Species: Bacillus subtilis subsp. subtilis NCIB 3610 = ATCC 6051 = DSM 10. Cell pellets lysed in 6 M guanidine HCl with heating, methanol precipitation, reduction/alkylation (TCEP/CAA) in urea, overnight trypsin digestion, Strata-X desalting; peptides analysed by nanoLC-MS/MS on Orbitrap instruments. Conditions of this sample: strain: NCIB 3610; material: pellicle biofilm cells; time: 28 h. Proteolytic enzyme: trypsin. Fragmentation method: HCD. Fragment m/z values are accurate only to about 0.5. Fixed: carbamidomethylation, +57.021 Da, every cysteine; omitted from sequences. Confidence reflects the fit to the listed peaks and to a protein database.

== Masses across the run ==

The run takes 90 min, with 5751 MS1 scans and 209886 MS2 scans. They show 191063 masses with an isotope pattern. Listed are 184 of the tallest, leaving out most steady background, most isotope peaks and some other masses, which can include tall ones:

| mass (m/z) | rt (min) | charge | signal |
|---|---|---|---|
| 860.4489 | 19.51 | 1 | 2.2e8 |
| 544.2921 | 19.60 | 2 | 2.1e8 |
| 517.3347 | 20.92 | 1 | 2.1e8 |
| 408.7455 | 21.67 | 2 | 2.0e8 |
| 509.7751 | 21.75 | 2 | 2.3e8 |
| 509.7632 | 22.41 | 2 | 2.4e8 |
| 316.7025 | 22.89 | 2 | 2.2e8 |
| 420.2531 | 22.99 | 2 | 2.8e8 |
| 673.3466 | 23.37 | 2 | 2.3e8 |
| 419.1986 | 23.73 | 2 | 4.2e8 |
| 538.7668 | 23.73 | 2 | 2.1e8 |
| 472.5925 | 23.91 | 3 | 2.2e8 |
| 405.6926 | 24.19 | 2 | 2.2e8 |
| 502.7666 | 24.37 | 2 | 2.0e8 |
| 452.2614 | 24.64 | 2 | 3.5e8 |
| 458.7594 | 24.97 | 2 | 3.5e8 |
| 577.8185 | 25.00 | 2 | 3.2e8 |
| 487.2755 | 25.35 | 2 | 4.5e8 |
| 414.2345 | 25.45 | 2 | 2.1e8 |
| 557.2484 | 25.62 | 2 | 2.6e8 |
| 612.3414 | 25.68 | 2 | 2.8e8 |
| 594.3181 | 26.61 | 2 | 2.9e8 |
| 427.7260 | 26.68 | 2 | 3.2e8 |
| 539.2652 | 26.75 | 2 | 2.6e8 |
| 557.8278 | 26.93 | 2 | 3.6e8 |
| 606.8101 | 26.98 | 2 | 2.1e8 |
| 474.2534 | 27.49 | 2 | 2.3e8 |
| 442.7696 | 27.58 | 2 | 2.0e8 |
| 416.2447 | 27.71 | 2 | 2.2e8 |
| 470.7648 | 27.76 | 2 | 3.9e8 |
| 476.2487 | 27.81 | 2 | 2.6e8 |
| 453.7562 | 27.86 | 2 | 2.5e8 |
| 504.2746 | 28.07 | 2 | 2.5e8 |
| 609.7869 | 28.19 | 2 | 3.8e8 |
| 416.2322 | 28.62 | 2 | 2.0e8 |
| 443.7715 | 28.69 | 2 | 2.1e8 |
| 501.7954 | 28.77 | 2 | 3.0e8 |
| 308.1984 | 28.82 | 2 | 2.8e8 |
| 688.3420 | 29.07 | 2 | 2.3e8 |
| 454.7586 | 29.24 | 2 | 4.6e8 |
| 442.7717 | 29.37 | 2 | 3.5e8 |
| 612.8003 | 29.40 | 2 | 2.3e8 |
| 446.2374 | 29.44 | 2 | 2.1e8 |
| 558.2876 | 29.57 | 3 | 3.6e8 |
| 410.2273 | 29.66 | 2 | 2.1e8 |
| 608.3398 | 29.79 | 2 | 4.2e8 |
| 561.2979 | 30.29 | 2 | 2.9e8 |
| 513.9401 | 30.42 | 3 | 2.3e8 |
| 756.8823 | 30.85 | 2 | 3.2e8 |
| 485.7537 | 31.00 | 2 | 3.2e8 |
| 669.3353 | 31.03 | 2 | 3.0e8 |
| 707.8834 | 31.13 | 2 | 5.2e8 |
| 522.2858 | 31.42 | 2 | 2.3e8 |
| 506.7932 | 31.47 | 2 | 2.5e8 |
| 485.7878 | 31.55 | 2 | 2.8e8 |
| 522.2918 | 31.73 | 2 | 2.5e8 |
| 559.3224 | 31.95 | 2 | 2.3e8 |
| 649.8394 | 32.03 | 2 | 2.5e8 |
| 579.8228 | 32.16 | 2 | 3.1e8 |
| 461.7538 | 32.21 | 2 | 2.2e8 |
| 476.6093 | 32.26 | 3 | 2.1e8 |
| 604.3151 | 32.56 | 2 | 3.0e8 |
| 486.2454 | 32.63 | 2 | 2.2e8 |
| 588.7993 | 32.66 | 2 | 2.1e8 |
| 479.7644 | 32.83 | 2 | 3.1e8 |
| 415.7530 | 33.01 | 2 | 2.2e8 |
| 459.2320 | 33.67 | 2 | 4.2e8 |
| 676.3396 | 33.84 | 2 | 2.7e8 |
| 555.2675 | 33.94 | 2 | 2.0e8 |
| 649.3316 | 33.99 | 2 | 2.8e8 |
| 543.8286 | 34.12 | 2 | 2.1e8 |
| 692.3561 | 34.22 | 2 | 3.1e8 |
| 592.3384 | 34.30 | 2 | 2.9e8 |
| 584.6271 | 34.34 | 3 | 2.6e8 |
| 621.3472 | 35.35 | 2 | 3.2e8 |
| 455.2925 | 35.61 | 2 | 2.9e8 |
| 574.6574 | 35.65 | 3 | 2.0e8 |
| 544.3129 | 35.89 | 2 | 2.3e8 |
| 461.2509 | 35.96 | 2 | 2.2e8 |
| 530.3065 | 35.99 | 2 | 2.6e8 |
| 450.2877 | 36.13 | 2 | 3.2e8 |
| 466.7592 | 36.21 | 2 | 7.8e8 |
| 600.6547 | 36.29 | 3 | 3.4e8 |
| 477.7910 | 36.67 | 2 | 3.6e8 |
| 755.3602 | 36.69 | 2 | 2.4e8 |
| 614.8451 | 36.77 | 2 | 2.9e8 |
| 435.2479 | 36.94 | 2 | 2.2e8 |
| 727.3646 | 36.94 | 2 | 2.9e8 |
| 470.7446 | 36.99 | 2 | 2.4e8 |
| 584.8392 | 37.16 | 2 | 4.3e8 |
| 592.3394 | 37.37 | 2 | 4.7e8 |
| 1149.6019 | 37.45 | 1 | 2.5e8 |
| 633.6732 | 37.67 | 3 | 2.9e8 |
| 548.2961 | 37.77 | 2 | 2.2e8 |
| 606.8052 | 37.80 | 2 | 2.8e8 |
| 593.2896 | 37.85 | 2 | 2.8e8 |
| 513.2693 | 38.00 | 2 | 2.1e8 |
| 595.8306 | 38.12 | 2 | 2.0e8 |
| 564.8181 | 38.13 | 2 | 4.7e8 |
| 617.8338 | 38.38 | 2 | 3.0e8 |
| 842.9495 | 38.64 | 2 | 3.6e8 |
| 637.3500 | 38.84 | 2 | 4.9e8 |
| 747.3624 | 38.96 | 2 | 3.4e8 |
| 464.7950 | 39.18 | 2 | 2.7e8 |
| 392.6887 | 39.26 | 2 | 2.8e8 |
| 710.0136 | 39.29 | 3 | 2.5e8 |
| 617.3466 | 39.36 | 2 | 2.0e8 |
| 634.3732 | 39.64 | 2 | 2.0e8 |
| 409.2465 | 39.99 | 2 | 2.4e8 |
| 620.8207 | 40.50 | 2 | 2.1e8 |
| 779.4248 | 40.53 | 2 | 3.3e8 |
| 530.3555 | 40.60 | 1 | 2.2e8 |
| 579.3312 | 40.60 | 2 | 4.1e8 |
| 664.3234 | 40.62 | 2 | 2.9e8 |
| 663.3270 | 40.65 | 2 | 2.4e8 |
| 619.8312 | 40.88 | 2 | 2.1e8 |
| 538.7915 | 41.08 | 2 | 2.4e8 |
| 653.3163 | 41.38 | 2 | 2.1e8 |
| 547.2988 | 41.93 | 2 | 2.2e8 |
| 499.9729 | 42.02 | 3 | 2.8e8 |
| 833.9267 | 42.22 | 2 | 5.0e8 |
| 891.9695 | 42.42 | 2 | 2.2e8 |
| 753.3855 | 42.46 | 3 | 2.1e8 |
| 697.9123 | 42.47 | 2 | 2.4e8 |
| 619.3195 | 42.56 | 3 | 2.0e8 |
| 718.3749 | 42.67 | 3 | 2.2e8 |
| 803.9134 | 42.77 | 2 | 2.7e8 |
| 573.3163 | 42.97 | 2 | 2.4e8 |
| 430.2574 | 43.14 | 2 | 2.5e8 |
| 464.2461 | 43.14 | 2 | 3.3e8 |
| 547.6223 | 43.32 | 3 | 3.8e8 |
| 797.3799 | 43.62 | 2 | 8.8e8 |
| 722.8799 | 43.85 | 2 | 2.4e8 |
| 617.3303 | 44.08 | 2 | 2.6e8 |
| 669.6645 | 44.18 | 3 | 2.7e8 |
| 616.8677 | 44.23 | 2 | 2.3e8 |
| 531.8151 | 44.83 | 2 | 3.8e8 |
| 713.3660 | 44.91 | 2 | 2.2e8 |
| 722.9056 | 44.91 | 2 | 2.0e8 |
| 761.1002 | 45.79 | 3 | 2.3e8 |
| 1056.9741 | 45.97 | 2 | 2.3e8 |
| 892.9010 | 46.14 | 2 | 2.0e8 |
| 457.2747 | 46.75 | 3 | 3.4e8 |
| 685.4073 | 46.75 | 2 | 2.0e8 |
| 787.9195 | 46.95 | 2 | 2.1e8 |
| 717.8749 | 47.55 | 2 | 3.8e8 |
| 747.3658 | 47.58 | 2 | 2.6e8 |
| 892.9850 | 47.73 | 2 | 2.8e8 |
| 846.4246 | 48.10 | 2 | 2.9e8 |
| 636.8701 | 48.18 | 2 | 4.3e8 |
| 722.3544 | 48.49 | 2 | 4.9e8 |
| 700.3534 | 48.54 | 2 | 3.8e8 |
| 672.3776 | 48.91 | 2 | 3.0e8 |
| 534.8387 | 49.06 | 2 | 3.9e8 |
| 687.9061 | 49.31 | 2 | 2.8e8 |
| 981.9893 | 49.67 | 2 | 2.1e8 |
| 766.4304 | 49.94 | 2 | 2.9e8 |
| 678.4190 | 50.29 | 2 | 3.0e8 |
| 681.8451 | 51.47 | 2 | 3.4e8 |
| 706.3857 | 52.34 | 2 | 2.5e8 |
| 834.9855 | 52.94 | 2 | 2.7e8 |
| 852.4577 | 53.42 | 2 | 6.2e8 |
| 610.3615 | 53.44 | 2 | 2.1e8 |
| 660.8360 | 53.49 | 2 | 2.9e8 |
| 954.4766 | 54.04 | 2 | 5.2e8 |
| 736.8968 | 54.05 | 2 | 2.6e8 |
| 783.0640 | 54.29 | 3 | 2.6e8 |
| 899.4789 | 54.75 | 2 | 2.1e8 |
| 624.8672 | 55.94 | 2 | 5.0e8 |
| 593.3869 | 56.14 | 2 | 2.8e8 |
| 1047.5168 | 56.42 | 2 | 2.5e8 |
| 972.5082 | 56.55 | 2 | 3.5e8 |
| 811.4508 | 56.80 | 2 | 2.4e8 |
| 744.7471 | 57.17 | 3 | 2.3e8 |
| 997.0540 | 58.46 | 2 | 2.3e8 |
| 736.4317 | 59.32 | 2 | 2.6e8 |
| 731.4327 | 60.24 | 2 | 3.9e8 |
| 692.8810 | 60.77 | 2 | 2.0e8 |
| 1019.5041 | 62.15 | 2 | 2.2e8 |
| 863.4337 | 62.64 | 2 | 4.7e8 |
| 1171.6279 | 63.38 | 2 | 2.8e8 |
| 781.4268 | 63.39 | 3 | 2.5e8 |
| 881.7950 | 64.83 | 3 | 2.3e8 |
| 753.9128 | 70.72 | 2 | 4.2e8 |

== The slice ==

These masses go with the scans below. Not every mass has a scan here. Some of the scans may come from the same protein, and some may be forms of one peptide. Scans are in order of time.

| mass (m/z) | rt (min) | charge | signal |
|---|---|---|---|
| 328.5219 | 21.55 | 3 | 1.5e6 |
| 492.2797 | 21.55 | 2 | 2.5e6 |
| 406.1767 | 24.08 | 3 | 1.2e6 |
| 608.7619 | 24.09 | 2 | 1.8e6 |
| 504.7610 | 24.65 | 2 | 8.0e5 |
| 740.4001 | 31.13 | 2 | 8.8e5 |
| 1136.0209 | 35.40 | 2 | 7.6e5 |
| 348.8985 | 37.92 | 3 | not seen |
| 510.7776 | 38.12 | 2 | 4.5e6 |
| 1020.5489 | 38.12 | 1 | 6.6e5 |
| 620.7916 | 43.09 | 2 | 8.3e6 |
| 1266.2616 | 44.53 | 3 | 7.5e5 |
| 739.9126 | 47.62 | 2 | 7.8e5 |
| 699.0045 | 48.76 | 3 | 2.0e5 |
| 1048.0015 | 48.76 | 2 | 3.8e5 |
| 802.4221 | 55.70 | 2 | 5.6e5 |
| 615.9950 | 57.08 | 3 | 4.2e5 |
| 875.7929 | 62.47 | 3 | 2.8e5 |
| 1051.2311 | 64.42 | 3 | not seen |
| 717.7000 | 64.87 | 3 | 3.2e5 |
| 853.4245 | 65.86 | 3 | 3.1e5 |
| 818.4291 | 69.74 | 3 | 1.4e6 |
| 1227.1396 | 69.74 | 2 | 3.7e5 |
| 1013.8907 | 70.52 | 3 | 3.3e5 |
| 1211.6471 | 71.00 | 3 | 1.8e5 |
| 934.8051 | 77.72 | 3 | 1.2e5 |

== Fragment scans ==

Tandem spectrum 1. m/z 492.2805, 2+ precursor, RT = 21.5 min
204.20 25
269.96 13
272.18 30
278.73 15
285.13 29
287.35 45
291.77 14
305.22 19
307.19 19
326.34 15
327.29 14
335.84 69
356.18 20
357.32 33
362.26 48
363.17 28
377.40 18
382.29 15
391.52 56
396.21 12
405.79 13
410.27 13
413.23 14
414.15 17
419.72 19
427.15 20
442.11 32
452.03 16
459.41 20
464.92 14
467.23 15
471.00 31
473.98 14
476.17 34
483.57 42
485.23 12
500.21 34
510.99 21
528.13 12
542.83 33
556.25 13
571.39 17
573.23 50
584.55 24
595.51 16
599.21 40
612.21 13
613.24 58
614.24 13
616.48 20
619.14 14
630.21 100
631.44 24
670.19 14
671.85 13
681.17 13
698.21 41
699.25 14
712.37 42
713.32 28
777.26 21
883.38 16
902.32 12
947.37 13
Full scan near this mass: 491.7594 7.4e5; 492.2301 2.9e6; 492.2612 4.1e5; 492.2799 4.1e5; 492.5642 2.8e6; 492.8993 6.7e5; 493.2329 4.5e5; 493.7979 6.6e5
Assignments:
363.17 → y3 +SEK
500.21 → y4 +H
613.24 → y5 +I
307.19 → y5++
712.37 → y6 +V
413.23 → y7++ +L
272.18 → b3 +TGL
483.57 → precursor-H2O++
614.24 → y5 13C
Peptide matches:
  TGLVIHSEK | almost certain, 99%
From: Uncharacterized oxidoreductase YkpB (ykpB, O31717)

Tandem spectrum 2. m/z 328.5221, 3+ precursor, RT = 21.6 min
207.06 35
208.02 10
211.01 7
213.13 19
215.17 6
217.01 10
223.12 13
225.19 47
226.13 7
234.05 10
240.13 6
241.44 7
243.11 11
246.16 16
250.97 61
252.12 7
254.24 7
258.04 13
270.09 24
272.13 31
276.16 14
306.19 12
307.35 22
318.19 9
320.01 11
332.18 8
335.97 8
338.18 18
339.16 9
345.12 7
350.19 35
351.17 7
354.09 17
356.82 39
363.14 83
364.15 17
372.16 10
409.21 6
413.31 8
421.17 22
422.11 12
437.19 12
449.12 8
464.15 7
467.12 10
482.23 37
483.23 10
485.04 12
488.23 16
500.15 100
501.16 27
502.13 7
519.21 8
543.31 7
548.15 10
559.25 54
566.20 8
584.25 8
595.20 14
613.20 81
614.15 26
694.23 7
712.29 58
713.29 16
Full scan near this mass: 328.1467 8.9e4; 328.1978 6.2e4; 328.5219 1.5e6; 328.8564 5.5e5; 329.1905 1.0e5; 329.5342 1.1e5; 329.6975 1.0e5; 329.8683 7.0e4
The same neutral mass as scan 1, in a different charge state and at about the same time. The peaks in common include that scan's b3, y3, y4, y5, y5++, y6 and y7++.
Assignments:
276.16 → y2 +EK
363.14 → y3 +S
500.15 → y4 +H
250.97 → y4++
613.20 → y5 +I
307.35 → y5++
712.29 → y6 +V
356.82 → y6++
413.31 → y7++ +L
272.13 → b3 +TGL
243.11 → b5++ +VI
258.04 → y2-H2O
345.12 → y3-H2O
364.15 → y3 13C
501.16 → y4 13C
614.15 → y5 13C
713.29 → y6 13C
Peptide matches:
  TGLVIHSEK | almost certain, 99%
From: Uncharacterized oxidoreductase YkpB (ykpB, O31717)

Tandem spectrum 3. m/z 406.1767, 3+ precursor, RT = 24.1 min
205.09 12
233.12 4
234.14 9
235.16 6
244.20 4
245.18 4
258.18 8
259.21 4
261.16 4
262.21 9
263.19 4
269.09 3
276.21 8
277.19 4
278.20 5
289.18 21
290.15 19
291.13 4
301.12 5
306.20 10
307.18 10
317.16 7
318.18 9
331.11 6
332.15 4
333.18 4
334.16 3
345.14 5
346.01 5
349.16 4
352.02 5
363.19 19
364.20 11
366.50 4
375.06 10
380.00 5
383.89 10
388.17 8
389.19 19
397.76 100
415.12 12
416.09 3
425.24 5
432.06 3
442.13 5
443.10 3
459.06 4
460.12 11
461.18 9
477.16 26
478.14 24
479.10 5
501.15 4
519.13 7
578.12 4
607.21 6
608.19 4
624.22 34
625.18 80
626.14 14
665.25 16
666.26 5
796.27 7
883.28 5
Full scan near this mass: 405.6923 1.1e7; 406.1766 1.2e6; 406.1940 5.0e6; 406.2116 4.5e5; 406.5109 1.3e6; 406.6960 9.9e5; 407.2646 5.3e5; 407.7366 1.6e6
Assignments:
278.20 → y2 +MK
415.12 → y3 +H
665.25 → y5 +SY
796.27 → y6 +M
883.28 → y7 +S
233.12 → b2 +TM
205.09 → a2
306.20 → a3
416.09 → y3 13C
666.26 → y5 13C
Peptide matches:
  TMTSMSYHMK | almost certain, 99%
From: Uncharacterized oxidoreductase YkpB (ykpB, O31717)

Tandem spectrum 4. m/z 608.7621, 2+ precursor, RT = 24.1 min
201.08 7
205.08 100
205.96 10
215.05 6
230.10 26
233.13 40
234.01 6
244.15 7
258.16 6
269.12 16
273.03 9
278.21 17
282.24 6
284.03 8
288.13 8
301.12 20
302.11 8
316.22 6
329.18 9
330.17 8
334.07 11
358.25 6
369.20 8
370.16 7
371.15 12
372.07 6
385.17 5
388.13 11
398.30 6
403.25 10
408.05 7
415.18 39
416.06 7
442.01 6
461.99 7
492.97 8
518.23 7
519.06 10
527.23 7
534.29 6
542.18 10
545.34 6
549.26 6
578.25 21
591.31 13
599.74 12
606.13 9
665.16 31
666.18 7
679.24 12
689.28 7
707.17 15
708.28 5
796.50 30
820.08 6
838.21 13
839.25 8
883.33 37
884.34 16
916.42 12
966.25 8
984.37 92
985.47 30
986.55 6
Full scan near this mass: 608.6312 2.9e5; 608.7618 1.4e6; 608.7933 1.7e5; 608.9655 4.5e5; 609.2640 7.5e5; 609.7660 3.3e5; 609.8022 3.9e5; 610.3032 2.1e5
The same neutral mass as scan 3, in a different charge state and at about the same time. Recurring here: scan 3's b2, y2, y3, y5 and y7.
Assignments:
278.21 → y2 +MK
415.18 → y3 +H
578.25 → y4 +Y
665.16 → y5 +S
883.33 → y7 +SM
984.37 → y8 +T
492.97 → y8++
233.13 → b2 +TM
334.07 → b3 +T
215.05 → b2-H2O
316.22 → b3-H2O
403.25 → b4-H2O
534.29 → b5-H2O
205.08 → a2
599.74 → precursor-H2O++
416.06 → y3 13C
666.18 → y5 13C
884.34 → y7 13C
985.47 → y8 13C
Peptide matches:
  TMTSMSYHMK | almost certain, 99%
From: Uncharacterized oxidoreductase YkpB (ykpB, O31717)

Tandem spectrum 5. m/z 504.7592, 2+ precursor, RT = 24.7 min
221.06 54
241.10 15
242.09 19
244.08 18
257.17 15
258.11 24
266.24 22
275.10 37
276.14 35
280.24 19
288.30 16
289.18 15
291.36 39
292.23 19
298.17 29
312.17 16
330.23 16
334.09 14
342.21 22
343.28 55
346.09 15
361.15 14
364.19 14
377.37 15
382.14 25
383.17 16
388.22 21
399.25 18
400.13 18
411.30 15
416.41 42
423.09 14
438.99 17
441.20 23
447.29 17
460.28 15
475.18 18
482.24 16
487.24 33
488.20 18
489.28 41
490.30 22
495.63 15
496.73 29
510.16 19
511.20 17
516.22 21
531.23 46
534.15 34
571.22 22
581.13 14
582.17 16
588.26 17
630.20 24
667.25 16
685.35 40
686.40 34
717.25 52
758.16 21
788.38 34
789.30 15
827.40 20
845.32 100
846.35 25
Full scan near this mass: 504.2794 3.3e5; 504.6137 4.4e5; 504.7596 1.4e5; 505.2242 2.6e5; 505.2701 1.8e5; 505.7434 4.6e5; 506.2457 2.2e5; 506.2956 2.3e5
Assignments:
288.30 → y2 +IR
416.41 → y3 +Q
531.23 → y4 +D
266.24 → y4++
630.20 → y5 +V
717.25 → y6 +S
788.38 → y7 +A
845.32 → y8 +G
221.06 → b2 +YG
361.15 → b4-H2O
495.63 → precursor-H2O++
789.30 → y7 13C
846.35 → y8 13C
Peptide matches:
  YGASVDQIR | almost certain, 99%
From: Putative sporulation-specific glycosylase YdhD (ydhD, O05495)

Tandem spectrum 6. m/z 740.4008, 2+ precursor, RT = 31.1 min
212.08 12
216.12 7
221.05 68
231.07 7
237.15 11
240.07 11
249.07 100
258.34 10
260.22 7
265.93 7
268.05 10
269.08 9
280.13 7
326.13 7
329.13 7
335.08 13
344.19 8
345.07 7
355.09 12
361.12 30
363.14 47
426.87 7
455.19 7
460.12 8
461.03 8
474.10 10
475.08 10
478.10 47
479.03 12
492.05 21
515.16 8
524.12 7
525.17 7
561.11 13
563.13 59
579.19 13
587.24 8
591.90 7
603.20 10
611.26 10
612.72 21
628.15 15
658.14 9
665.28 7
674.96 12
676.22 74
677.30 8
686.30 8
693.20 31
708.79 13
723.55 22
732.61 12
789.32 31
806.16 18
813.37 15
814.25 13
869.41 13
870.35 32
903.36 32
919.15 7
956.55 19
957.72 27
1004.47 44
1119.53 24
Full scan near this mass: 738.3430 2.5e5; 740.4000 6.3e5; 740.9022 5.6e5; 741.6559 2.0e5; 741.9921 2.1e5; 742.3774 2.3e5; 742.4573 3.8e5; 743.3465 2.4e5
Assignments:
474.10 → y5
587.24 → y6 +L
869.41 → y9 +PNA
956.55 → y10 +S
524.12 → b6
611.26 → b7 +S
329.13 → y4-NH3
240.07 → b3-NH3
326.13 → a4
Peptide matches:
  AANPGISPNALQAGAK | highly likely, 90%
From: Putative sporulation-specific glycosylase YdhD (ydhD, O05495)

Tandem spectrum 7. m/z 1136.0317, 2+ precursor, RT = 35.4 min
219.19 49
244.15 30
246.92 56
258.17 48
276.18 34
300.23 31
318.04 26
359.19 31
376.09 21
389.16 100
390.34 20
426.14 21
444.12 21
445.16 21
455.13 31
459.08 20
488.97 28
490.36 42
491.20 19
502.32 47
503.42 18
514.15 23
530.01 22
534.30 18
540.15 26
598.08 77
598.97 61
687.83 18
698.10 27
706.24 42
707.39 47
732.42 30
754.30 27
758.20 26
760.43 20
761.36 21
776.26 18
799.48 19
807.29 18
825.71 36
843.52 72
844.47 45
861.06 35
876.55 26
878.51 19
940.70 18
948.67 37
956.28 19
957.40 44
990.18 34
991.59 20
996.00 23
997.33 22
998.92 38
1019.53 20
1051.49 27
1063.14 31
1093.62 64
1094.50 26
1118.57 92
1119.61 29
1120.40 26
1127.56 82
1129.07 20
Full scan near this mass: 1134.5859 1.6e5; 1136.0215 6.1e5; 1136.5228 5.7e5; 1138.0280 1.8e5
Assignments:
276.18 → y2 +EK
389.16 → y3 +I
502.32 → y4 +L
706.24 → y6 +GF
843.52 → y7 +H
1093.62 → y9 +HL
698.10 → y12++ +EGD
948.67 → y17++
246.92 → b2 +DM
376.09 → b3 +E
490.36 → b4 +N
776.26 → b7 +GQT
530.01 → b5-NH3
758.20 → b7-H2O
219.19 → a2
1063.14 → b19++ or b10
390.34 → y3 13C
503.42 → y4 13C
844.47 → y7 13C
1094.50 → y9 13C
Peptide matches:
  DMENGQTTEGDHLHGFLIEK | about even, 45%
  DMENGQTTEGDHLHGFLLEK | about even, 45%
The I/L forms fit the peaks equally well.
From: Uncharacterized oxidoreductase YkpB (ykpB, O31717)

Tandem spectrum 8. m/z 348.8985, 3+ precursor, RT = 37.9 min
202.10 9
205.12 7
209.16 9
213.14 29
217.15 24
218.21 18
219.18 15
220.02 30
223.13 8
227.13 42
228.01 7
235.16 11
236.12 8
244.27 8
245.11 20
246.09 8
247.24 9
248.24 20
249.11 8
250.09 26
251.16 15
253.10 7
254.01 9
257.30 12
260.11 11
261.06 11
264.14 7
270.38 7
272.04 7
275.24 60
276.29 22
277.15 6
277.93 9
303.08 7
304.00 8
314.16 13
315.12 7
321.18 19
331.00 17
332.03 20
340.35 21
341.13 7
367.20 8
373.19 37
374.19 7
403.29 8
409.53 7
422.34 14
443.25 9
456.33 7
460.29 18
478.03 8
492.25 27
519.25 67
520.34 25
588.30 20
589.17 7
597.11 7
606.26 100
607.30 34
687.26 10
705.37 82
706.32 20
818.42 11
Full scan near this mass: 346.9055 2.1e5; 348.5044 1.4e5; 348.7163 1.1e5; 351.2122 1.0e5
Assignments:
275.24 → y2 +KK
422.34 → y3 +F
519.25 → y4 +P
260.11 → y4++
606.26 → y5 +S
705.37 → y6 +V
818.42 → y7 +I
227.13 → b2 +II
340.35 → b3 +I
220.02 → b4++ +V
209.16 → b2-H2O
520.34 → y4 13C
607.30 → y5 13C
706.32 → y6 13C
Peptide matches:
  IIIVSPFKK | almost certain, 99%
From: Carboxy-terminal processing protease CtpB (ctpB, O35002)

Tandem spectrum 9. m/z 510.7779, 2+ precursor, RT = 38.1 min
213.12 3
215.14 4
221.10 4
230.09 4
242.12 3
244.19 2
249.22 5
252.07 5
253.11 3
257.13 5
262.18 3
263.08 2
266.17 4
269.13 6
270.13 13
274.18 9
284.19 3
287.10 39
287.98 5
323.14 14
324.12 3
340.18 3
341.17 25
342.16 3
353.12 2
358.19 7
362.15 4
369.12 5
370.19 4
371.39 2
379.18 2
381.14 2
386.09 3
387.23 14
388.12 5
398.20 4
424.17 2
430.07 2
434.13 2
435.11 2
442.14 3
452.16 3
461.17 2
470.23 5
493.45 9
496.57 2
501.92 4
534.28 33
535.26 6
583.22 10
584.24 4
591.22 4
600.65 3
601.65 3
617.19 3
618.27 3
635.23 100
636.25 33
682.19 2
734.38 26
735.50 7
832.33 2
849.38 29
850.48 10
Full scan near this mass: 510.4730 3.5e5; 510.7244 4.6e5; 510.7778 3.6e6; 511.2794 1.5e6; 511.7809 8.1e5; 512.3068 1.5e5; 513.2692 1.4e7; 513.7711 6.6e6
Assignments:
274.18 → y2 +VR
387.23 → y3 +L
534.28 → y4 +F
635.23 → y5 +T
734.38 → y6 +V
849.38 → y7 +D
287.10 → b3 +GND
386.09 → b4 +V
257.13 → y2-NH3
618.27 → y5-NH3
269.13 → b3-H2O
270.13 → b3-NH3
470.23 → b5-NH3
617.19 → b6-NH3
388.12 → y3 13C
535.26 → y4 13C
636.25 → y5 13C
735.50 → y6 13C
850.48 → y7 13C
Peptide matches:
  GNDVTFLVR | almost certain, 99%
From: Uncharacterized oxidoreductase YkpB (ykpB, O31717)

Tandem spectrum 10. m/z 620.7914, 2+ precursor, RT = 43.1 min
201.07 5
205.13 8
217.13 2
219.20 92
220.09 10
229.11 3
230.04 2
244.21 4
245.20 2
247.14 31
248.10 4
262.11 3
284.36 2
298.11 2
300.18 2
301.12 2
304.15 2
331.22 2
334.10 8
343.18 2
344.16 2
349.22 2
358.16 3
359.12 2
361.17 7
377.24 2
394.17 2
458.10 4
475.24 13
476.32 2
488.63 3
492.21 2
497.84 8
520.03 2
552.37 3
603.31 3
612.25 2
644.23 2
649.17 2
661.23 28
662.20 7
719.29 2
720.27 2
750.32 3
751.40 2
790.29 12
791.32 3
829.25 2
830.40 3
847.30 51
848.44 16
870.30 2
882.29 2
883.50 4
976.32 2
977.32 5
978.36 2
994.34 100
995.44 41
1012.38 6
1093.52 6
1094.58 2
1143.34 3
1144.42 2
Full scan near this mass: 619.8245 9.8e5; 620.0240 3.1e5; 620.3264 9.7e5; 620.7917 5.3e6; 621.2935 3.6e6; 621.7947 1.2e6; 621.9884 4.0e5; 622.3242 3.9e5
Assignments:
304.15 → y2 +ER
361.17 → y3 +G
475.24 → y4 +N
661.23 → y5 +W
790.29 → y6 +E
847.30 → y7 +G
994.34 → y8 +F
497.84 → y8++
1093.52 → y9 +V
247.14 → b2 +FV
458.10 → y4-NH3
644.23 → y5-NH3
830.40 → y7-NH3
976.32 → y8-H2O
977.32 → y8-NH3
229.11 → b2-H2O
219.20 → a2
476.32 → y4 13C
662.20 → y5 13C
791.32 → y6 13C
848.44 → y7 13C
978.36 → y8-NH3 13C
995.44 → y8 13C
1094.58 → y9 13C
Peptide matches:
  FVFGEWNGER | almost certain, 99%
From: Uncharacterized oxidoreductase YkpB (ykpB, O31717)

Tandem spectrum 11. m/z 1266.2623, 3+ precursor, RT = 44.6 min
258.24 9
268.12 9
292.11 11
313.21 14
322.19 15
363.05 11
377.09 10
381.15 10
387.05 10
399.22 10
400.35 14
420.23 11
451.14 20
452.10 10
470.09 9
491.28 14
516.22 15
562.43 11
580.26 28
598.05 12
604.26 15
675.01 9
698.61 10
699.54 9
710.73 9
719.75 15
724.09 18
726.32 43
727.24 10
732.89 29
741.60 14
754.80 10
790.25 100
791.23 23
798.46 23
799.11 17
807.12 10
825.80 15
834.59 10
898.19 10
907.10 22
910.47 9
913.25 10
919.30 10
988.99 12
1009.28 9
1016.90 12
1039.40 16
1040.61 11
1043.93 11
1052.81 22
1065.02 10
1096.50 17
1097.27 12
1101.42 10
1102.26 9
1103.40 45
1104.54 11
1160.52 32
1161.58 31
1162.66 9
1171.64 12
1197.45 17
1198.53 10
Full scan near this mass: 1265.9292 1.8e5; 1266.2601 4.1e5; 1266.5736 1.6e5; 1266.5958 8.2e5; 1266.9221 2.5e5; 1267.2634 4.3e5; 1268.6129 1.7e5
Assignments: no ion series assigned
Peptide matches: unknown

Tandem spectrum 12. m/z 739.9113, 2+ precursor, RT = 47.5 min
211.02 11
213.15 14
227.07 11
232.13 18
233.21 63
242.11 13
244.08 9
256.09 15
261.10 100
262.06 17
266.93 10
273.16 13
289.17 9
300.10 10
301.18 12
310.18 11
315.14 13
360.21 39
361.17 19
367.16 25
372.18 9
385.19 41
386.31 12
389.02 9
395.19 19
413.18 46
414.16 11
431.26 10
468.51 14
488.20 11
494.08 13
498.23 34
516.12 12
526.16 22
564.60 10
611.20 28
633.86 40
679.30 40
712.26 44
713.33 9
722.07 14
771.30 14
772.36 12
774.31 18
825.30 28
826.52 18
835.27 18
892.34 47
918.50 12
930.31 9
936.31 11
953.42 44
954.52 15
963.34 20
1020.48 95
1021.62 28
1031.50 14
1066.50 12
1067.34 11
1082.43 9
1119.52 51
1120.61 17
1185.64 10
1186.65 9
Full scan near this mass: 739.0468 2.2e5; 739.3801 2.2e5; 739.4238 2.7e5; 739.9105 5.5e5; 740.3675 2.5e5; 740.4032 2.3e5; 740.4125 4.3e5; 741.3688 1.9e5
Assignments:
232.13 → y2 +GR
289.17 → y3 +G
679.30 → y7
835.27 → y9 +GV
892.34 → y10 +G
963.34 → y11 +A
1020.48 → y12 +G
1119.52 → y13 +V
261.10 → b2 +FL
360.21 → b3 +V
516.12 → b5 +VG
385.19 → y4-NH3
498.23 → b5-H2O
233.21 → a2
431.26 → a4
488.20 → a5
386.31 → y4-NH3 13C
1021.62 → y12 13C
1120.61 → y13 13C
Peptide matches:
  FLVVGAGGVGGYIGGR | almost certain, 99%
From: Uncharacterized oxidoreductase YkpB (ykpB, O31717)

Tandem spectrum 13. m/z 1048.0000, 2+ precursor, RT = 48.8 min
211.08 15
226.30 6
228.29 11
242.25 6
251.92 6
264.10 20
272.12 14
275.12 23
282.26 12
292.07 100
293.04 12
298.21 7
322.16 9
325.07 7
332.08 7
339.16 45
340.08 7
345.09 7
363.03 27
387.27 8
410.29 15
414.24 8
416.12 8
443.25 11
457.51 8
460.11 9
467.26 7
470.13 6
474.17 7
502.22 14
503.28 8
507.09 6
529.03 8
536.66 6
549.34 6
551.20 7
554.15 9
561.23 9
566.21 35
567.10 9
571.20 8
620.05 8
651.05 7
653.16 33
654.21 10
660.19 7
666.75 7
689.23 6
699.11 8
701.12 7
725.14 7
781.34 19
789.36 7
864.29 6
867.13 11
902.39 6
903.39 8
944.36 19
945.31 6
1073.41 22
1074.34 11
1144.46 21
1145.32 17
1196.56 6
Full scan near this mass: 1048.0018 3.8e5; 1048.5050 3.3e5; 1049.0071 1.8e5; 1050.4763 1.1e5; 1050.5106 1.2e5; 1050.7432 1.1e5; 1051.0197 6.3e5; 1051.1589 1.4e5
Assignments:
322.16 → y2 +FR
566.21 → y4 +PF
653.16 → y5 +S
781.34 → y6 +Q
944.36 → y7 +Y
1073.41 → y8 +E
1144.46 → y9 +A
867.13 → y14++
902.39 → y15++ +A
292.07 → b2 +YQ
363.03 → b3 +A
460.11 → b4 +P
701.12 → b6 +IQ
864.29 → b7 +Y
345.09 → b3-H2O
443.25 → b4-NH3
264.10 → a2
567.10 → y4 13C
654.21 → y5 13C
945.31 → y7 13C
1074.34 → y8 13C
1145.32 → y9 13C
Peptide matches:
  YQAPIQYSAEYQSPFFR | almost certain, 99%
From: Putative sporulation-specific glycosylase YdhD (ydhD, O05495)

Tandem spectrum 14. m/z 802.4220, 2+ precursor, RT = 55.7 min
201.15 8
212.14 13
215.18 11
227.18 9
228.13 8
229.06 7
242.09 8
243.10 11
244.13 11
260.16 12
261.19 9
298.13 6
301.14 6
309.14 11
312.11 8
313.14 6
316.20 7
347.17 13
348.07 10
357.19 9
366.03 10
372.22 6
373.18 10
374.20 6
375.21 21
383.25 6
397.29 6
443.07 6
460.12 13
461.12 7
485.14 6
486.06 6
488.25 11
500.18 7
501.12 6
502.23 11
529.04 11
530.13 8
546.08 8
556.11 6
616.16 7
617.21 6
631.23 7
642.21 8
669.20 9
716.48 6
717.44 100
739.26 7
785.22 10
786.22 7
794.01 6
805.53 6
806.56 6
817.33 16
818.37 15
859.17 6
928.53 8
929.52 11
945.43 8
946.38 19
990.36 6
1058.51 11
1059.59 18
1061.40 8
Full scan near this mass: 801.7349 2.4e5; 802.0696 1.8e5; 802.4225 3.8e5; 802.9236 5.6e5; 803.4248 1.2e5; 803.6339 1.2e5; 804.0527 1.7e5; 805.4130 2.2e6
Assignments:
260.16 → y2 +LK
373.18 → y3 +I
502.23 → y4 +E
817.33 → y7 +SVE
945.43 → y8 +Q
1058.51 → y9 +L
546.08 → b6
242.09 → y2-H2O
243.10 → y2-NH3
485.14 → y4-NH3
309.14 → b4-NH3
366.03 → b5-NH3
529.04 → b6-NH3
642.21 → b7-NH3
298.13 → a4
Peptide matches:
  GNPGGYLQSVEEILK | almost certain, 99%
From: Carboxy-terminal processing protease CtpB (ctpB, O35002)

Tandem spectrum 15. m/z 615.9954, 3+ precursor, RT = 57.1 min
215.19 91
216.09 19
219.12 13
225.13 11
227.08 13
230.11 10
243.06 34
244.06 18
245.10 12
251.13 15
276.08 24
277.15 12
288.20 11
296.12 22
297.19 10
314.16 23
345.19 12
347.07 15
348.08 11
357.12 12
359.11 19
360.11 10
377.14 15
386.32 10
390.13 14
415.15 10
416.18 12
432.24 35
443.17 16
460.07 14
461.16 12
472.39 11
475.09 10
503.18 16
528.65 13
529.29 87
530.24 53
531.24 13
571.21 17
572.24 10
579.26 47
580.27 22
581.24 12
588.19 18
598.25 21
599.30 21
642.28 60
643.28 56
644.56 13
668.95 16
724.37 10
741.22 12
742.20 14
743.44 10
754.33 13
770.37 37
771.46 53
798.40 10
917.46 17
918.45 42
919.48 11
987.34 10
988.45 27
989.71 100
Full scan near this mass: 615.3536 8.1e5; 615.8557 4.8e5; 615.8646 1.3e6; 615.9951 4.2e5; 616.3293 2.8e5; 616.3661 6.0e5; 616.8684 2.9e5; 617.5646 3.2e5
Assignments:
345.19 → y3 +IGR
432.24 → y4 +S
579.26 → y5 +F
529.29 → b4
642.28 → b5 +I
798.40 → b7 +VG
251.13 → a2
580.27 → y5 13C
Peptide matches:
  MFIHIVGPGDSLFSIGR | almost certain, 99%
From: Putative sporulation-specific glycosylase YdhD (ydhD, O05495)

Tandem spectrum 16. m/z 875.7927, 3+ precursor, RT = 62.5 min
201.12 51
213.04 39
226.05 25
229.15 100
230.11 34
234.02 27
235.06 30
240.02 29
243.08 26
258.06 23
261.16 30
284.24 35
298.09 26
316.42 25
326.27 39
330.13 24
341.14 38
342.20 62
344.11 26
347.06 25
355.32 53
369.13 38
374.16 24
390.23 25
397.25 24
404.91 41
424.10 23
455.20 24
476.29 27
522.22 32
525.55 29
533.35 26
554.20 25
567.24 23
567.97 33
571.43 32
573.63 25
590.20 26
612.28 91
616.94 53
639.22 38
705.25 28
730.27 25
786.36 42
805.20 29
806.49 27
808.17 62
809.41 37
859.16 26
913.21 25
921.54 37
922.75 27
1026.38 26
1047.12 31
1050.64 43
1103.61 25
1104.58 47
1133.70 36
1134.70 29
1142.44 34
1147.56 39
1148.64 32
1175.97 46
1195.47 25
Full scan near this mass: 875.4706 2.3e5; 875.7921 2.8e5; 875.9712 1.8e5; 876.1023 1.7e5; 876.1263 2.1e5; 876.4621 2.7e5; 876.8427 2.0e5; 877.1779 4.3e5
Assignments:
347.06 → y3 +AEK
476.29 → y4 +E
639.22 → y5 +Y
786.36 → y6 +M(+15.99)
571.43 → y9++ +NLQ
612.28 → b6
355.32 → b7++ +P
404.91 → b8++ +V
921.54 → b9 +L
1050.64 → b10 +E
1175.97 → b21++
258.06 → y2-H2O
330.13 → y3-NH3
1195.47 → y10-NH3
567.24 → b11-H2O++
Peptide matches:
  RLSLAAPVLETVYANLQM(+15.99)YEAEK | almost certain, 99%
From: Uncharacterized oxidoreductase YkpB (ykpB, O31717)

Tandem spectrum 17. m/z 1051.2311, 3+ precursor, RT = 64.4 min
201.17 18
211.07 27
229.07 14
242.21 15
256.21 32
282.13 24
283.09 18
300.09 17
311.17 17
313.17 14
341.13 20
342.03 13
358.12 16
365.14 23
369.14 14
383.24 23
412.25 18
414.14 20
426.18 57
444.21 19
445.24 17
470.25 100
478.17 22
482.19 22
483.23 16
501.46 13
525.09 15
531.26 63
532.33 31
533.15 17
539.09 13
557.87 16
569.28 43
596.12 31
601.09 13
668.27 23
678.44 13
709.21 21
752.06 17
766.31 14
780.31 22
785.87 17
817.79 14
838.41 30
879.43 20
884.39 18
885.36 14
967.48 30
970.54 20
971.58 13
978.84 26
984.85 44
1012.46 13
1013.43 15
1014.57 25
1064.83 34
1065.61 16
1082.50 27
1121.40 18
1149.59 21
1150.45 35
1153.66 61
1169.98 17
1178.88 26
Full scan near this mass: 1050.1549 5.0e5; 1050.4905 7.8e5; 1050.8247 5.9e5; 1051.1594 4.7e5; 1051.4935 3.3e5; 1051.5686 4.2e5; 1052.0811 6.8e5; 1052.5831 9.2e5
Assignments:
444.21 → y4
884.39 → y8
1012.46 → y9 +Q
1149.59 → y10 +H
970.54 → y18++
1064.83 → y20++ +TS
1121.40 → y21++ +L
984.85 → y28+++
201.17 → b2 +VT
482.19 → b5 +PLA
229.07 → y2-NH3
678.44 → b7-H2O
Peptide matches:
  VTPLATITNLTSGGFSTEIVHQVLNNPTAR | highly likely, 90%
From: Putative sporulation-specific glycosylase YdhD (ydhD, O05495)

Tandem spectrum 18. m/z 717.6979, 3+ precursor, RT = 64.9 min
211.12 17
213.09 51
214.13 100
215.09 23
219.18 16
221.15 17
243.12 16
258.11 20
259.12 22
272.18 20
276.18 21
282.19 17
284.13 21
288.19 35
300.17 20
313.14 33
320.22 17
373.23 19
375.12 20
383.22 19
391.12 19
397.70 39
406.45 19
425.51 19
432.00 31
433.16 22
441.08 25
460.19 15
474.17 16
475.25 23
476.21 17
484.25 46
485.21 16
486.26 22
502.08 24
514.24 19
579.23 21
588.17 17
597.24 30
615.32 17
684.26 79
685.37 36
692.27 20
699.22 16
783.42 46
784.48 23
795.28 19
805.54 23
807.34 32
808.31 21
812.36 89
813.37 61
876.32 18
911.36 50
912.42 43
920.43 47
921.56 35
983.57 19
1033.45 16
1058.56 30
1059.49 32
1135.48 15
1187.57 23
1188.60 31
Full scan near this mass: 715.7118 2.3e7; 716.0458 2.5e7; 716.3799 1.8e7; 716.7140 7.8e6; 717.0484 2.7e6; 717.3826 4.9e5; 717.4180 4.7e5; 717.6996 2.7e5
Assignments: no ion series assigned
Peptide matches: no confident match

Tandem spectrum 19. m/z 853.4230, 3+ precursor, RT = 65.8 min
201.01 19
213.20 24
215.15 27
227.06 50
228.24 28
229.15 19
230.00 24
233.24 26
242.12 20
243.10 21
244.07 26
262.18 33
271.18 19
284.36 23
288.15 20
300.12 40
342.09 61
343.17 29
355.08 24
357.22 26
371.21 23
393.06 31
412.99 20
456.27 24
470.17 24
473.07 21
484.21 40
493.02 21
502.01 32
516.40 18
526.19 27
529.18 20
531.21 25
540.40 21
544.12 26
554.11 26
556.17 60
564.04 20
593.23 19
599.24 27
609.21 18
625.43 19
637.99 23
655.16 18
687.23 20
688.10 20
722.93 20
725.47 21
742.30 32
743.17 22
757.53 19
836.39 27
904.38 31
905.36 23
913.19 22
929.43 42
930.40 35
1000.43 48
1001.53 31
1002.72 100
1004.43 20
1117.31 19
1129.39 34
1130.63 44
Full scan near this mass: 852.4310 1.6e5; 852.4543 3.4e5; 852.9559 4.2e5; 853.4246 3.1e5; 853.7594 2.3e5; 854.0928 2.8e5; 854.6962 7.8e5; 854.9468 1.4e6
Assignments:
262.18 → y2 +DK
393.06 → y3 +M
556.17 → y4 +Y
655.16 → y5 +V
742.30 → y6 +S
502.01 → y8++ +PY
1117.31 → y9 +D
227.06 → b2 +LL
412.99 → b4 +EG
484.21 → b5 +A
725.47 → b7 +IQ
244.07 → y2-H2O
456.27 → a5
Peptide matches:
  LLEGAIQGMLSTLNDPYSVYMDK | almost certain, 99%
From: Carboxy-terminal processing protease CtpB (ctpB, O35002)

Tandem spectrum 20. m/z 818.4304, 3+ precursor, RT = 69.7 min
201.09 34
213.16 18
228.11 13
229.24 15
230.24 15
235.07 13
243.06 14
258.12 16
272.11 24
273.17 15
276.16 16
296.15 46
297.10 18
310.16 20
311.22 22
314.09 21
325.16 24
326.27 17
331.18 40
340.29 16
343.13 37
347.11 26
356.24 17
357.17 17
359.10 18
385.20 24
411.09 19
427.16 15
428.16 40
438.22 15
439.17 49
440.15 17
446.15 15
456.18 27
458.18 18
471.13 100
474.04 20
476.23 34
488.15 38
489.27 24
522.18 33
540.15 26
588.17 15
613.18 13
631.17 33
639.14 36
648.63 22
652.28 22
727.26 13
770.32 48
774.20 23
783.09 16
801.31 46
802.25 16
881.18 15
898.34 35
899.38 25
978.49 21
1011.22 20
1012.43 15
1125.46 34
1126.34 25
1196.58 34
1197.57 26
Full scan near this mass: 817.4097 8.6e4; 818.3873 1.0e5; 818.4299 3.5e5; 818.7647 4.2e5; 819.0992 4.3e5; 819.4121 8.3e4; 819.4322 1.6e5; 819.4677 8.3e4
Relative to scan 16, the neutral mass is about 172.09 Da lighter. Recurring here: that scan's y3, y4 and y5.
Assignments:
276.16 → y2 +EK
347.11 → y3 +A
476.23 → y4 +E
639.14 → y5 +Y
770.32 → y6 +M
898.34 → y7 +Q
1125.46 → y9 +NL
1196.58 → y10 +A
201.09 → b2 +LS
314.09 → b3 +L
385.20 → b4 +A
456.18 → b5 +A
652.28 → b7 +PV
258.12 → y2-H2O
458.18 → y4-H2O
296.15 → b3-H2O
438.22 → b5-H2O
357.17 → a4
899.38 → y7 13C
1126.34 → y9 13C
1197.57 → y10 13C
Peptide matches:
  LSLAAPVLETVYANLQMYEAEK | almost certain, 99%
From: Uncharacterized oxidoreductase YkpB (ykpB, O31717)

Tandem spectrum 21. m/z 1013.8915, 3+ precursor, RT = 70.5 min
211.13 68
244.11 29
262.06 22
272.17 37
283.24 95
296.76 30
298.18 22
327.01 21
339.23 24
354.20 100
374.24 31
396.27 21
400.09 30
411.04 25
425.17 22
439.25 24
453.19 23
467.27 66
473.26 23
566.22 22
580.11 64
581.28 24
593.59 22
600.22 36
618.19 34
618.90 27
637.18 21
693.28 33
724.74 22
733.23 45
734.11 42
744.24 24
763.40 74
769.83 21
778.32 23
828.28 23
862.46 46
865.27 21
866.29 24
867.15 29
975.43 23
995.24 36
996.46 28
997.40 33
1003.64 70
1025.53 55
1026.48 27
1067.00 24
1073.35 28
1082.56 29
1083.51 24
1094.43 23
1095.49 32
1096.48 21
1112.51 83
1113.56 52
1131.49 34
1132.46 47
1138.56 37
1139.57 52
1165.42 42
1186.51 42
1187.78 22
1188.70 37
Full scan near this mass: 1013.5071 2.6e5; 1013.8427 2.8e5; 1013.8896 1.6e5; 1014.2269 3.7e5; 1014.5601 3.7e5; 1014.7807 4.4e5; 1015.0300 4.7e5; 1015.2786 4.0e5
Assignments:
272.17 → y2 +PR
400.09 → y3 +Q
600.22 → y5 +TV
763.40 → y6 +Y
862.46 → y7 +V
1025.53 → y8 +Y
1138.56 → y9 +L
1112.51 → b11
733.23 → b15++
1139.57 → b22++
1095.49 → b11-NH3
1026.48 → y8 13C
1096.48 → b11-NH3 13C
1113.56 → b11 13C
Peptide matches:
  GVNGLDETNIVPGQALLIPLYVYTVQPR | highly likely, 90%
From: Putative sporulation-specific glycosylase YdhD (ydhD, O05495)

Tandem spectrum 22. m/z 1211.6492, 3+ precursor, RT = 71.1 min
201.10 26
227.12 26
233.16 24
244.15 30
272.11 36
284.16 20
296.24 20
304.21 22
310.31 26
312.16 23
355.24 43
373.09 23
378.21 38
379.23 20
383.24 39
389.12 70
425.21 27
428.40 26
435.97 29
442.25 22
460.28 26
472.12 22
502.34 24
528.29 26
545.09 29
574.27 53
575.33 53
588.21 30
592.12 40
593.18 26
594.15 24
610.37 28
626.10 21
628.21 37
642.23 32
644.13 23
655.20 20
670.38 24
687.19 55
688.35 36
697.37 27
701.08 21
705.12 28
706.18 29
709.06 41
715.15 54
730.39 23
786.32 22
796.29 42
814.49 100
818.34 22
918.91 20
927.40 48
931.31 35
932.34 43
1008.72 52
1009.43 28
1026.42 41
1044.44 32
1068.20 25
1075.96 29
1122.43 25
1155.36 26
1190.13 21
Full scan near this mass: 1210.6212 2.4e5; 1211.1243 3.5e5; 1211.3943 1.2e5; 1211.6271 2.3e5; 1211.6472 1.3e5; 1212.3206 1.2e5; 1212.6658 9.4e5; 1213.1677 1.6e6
Assignments:
304.21 → y2 +ER
730.39 → y6
931.31 → y8 +SN
1044.44 → y9 +I
814.49 → y16++
1008.72 → y19++ +PYQ
227.12 → b2 +II
312.16 → a3
Peptide matches:
  IIIGVPLYGYDWIIPYQPGTVASAISNQNAIER at M+1 | more likely than not, 80%
From: Putative sporulation-specific glycosylase YdhD (ydhD, O05495), if the peptide is right

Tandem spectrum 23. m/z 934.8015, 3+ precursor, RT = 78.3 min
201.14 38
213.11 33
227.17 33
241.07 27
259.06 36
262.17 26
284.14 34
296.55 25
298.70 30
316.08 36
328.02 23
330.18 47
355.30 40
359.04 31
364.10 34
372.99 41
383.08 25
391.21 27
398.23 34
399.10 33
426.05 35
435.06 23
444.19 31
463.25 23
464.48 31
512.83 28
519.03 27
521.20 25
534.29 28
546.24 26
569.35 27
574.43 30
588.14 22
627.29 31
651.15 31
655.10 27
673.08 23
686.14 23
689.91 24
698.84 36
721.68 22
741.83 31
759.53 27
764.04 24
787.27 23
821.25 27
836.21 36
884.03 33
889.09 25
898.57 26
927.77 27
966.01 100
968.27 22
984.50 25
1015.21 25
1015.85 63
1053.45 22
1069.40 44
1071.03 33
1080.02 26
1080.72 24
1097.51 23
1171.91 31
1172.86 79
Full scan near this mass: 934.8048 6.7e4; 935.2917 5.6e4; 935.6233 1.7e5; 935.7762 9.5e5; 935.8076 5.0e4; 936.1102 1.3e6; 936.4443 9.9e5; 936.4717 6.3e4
Assignments: no ion series assigned
Peptide matches: no confident match

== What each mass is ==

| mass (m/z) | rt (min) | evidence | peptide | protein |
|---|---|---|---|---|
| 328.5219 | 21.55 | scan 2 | TGLVIHSEK | ykpB |
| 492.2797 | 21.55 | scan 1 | TGLVIHSEK | ykpB |
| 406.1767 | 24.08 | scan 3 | TMTSMSYHMK | ykpB |
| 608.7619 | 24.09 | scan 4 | TMTSMSYHMK | ykpB |
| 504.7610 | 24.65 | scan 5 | YGASVDQIR | ydhD |
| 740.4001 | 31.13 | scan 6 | AANPGISPNALQAGAK | ydhD |
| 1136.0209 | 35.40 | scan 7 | DMENGQTTEGDHLHGFLIEK (I or L uncertain) | ykpB |
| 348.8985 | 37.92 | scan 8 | IIIVSPFKK | ctpB |
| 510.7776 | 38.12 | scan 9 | GNDVTFLVR | ykpB |
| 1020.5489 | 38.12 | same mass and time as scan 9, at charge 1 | GNDVTFLVR | ykpB |
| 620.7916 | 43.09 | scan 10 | FVFGEWNGER | ykpB |
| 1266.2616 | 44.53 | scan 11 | not assigned | - |
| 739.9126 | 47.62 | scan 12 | FLVVGAGGVGGYIGGR | ykpB |
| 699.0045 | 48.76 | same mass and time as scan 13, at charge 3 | YQAPIQYSAEYQSPFFR | ydhD |
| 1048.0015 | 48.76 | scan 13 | YQAPIQYSAEYQSPFFR | ydhD |
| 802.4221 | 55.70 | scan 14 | GNPGGYLQSVEEILK | ctpB |
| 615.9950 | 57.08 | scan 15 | MFIHIVGPGDSLFSIGR | ydhD |
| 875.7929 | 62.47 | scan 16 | RLSLAAPVLETVYANLQM(+15.99)YEAEK | ykpB |
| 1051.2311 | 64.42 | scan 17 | VTPLATITNLTSGGFSTEIVHQVLNNPTAR | ydhD |
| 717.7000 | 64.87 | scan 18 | not assigned | - |
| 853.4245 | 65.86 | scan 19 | LLEGAIQGMLSTLNDPYSVYMDK | ctpB |
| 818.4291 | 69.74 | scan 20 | LSLAAPVLETVYANLQMYEAEK | ykpB |
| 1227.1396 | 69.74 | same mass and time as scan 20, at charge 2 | LSLAAPVLETVYANLQMYEAEK | ykpB |
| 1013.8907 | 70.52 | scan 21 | GVNGLDETNIVPGQALLIPLYVYTVQPR | ydhD |
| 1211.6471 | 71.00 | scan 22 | IIIGVPLYGYDWIIPYQPGTVASAISNQNAIER at M+1 (uncertain) | ydhD, if the peptide is right |
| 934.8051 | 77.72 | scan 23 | not assigned | - |

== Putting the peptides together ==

- Scans 1, 2, 3, 4, 7, 9, 10, 12, 16 and 20: 8 peptides of Uncharacterized oxidoreductase YkpB (ykpB, O31717). These scans cover residues 3-18, 23-31, 41-49, 144-153, 244-253, 259-278 and 281-303 of its 303 residues.
- Scans 5, 6, 13, 15, 17 and 21: 6 peptides of Putative sporulation-specific glycosylase YdhD (ydhD, O05495). These scans cover residues 1-17, 19-55, 74-89, 159-188 and 345-361 of its 420 residues. Scan 22 may belong here too.
- Scans 8, 14 and 19: 3 peptides of Carboxy-terminal processing protease CtpB (ctpB, O35002). These scans cover residues 75-97, 125-133 and 251-265 of its 480 residues.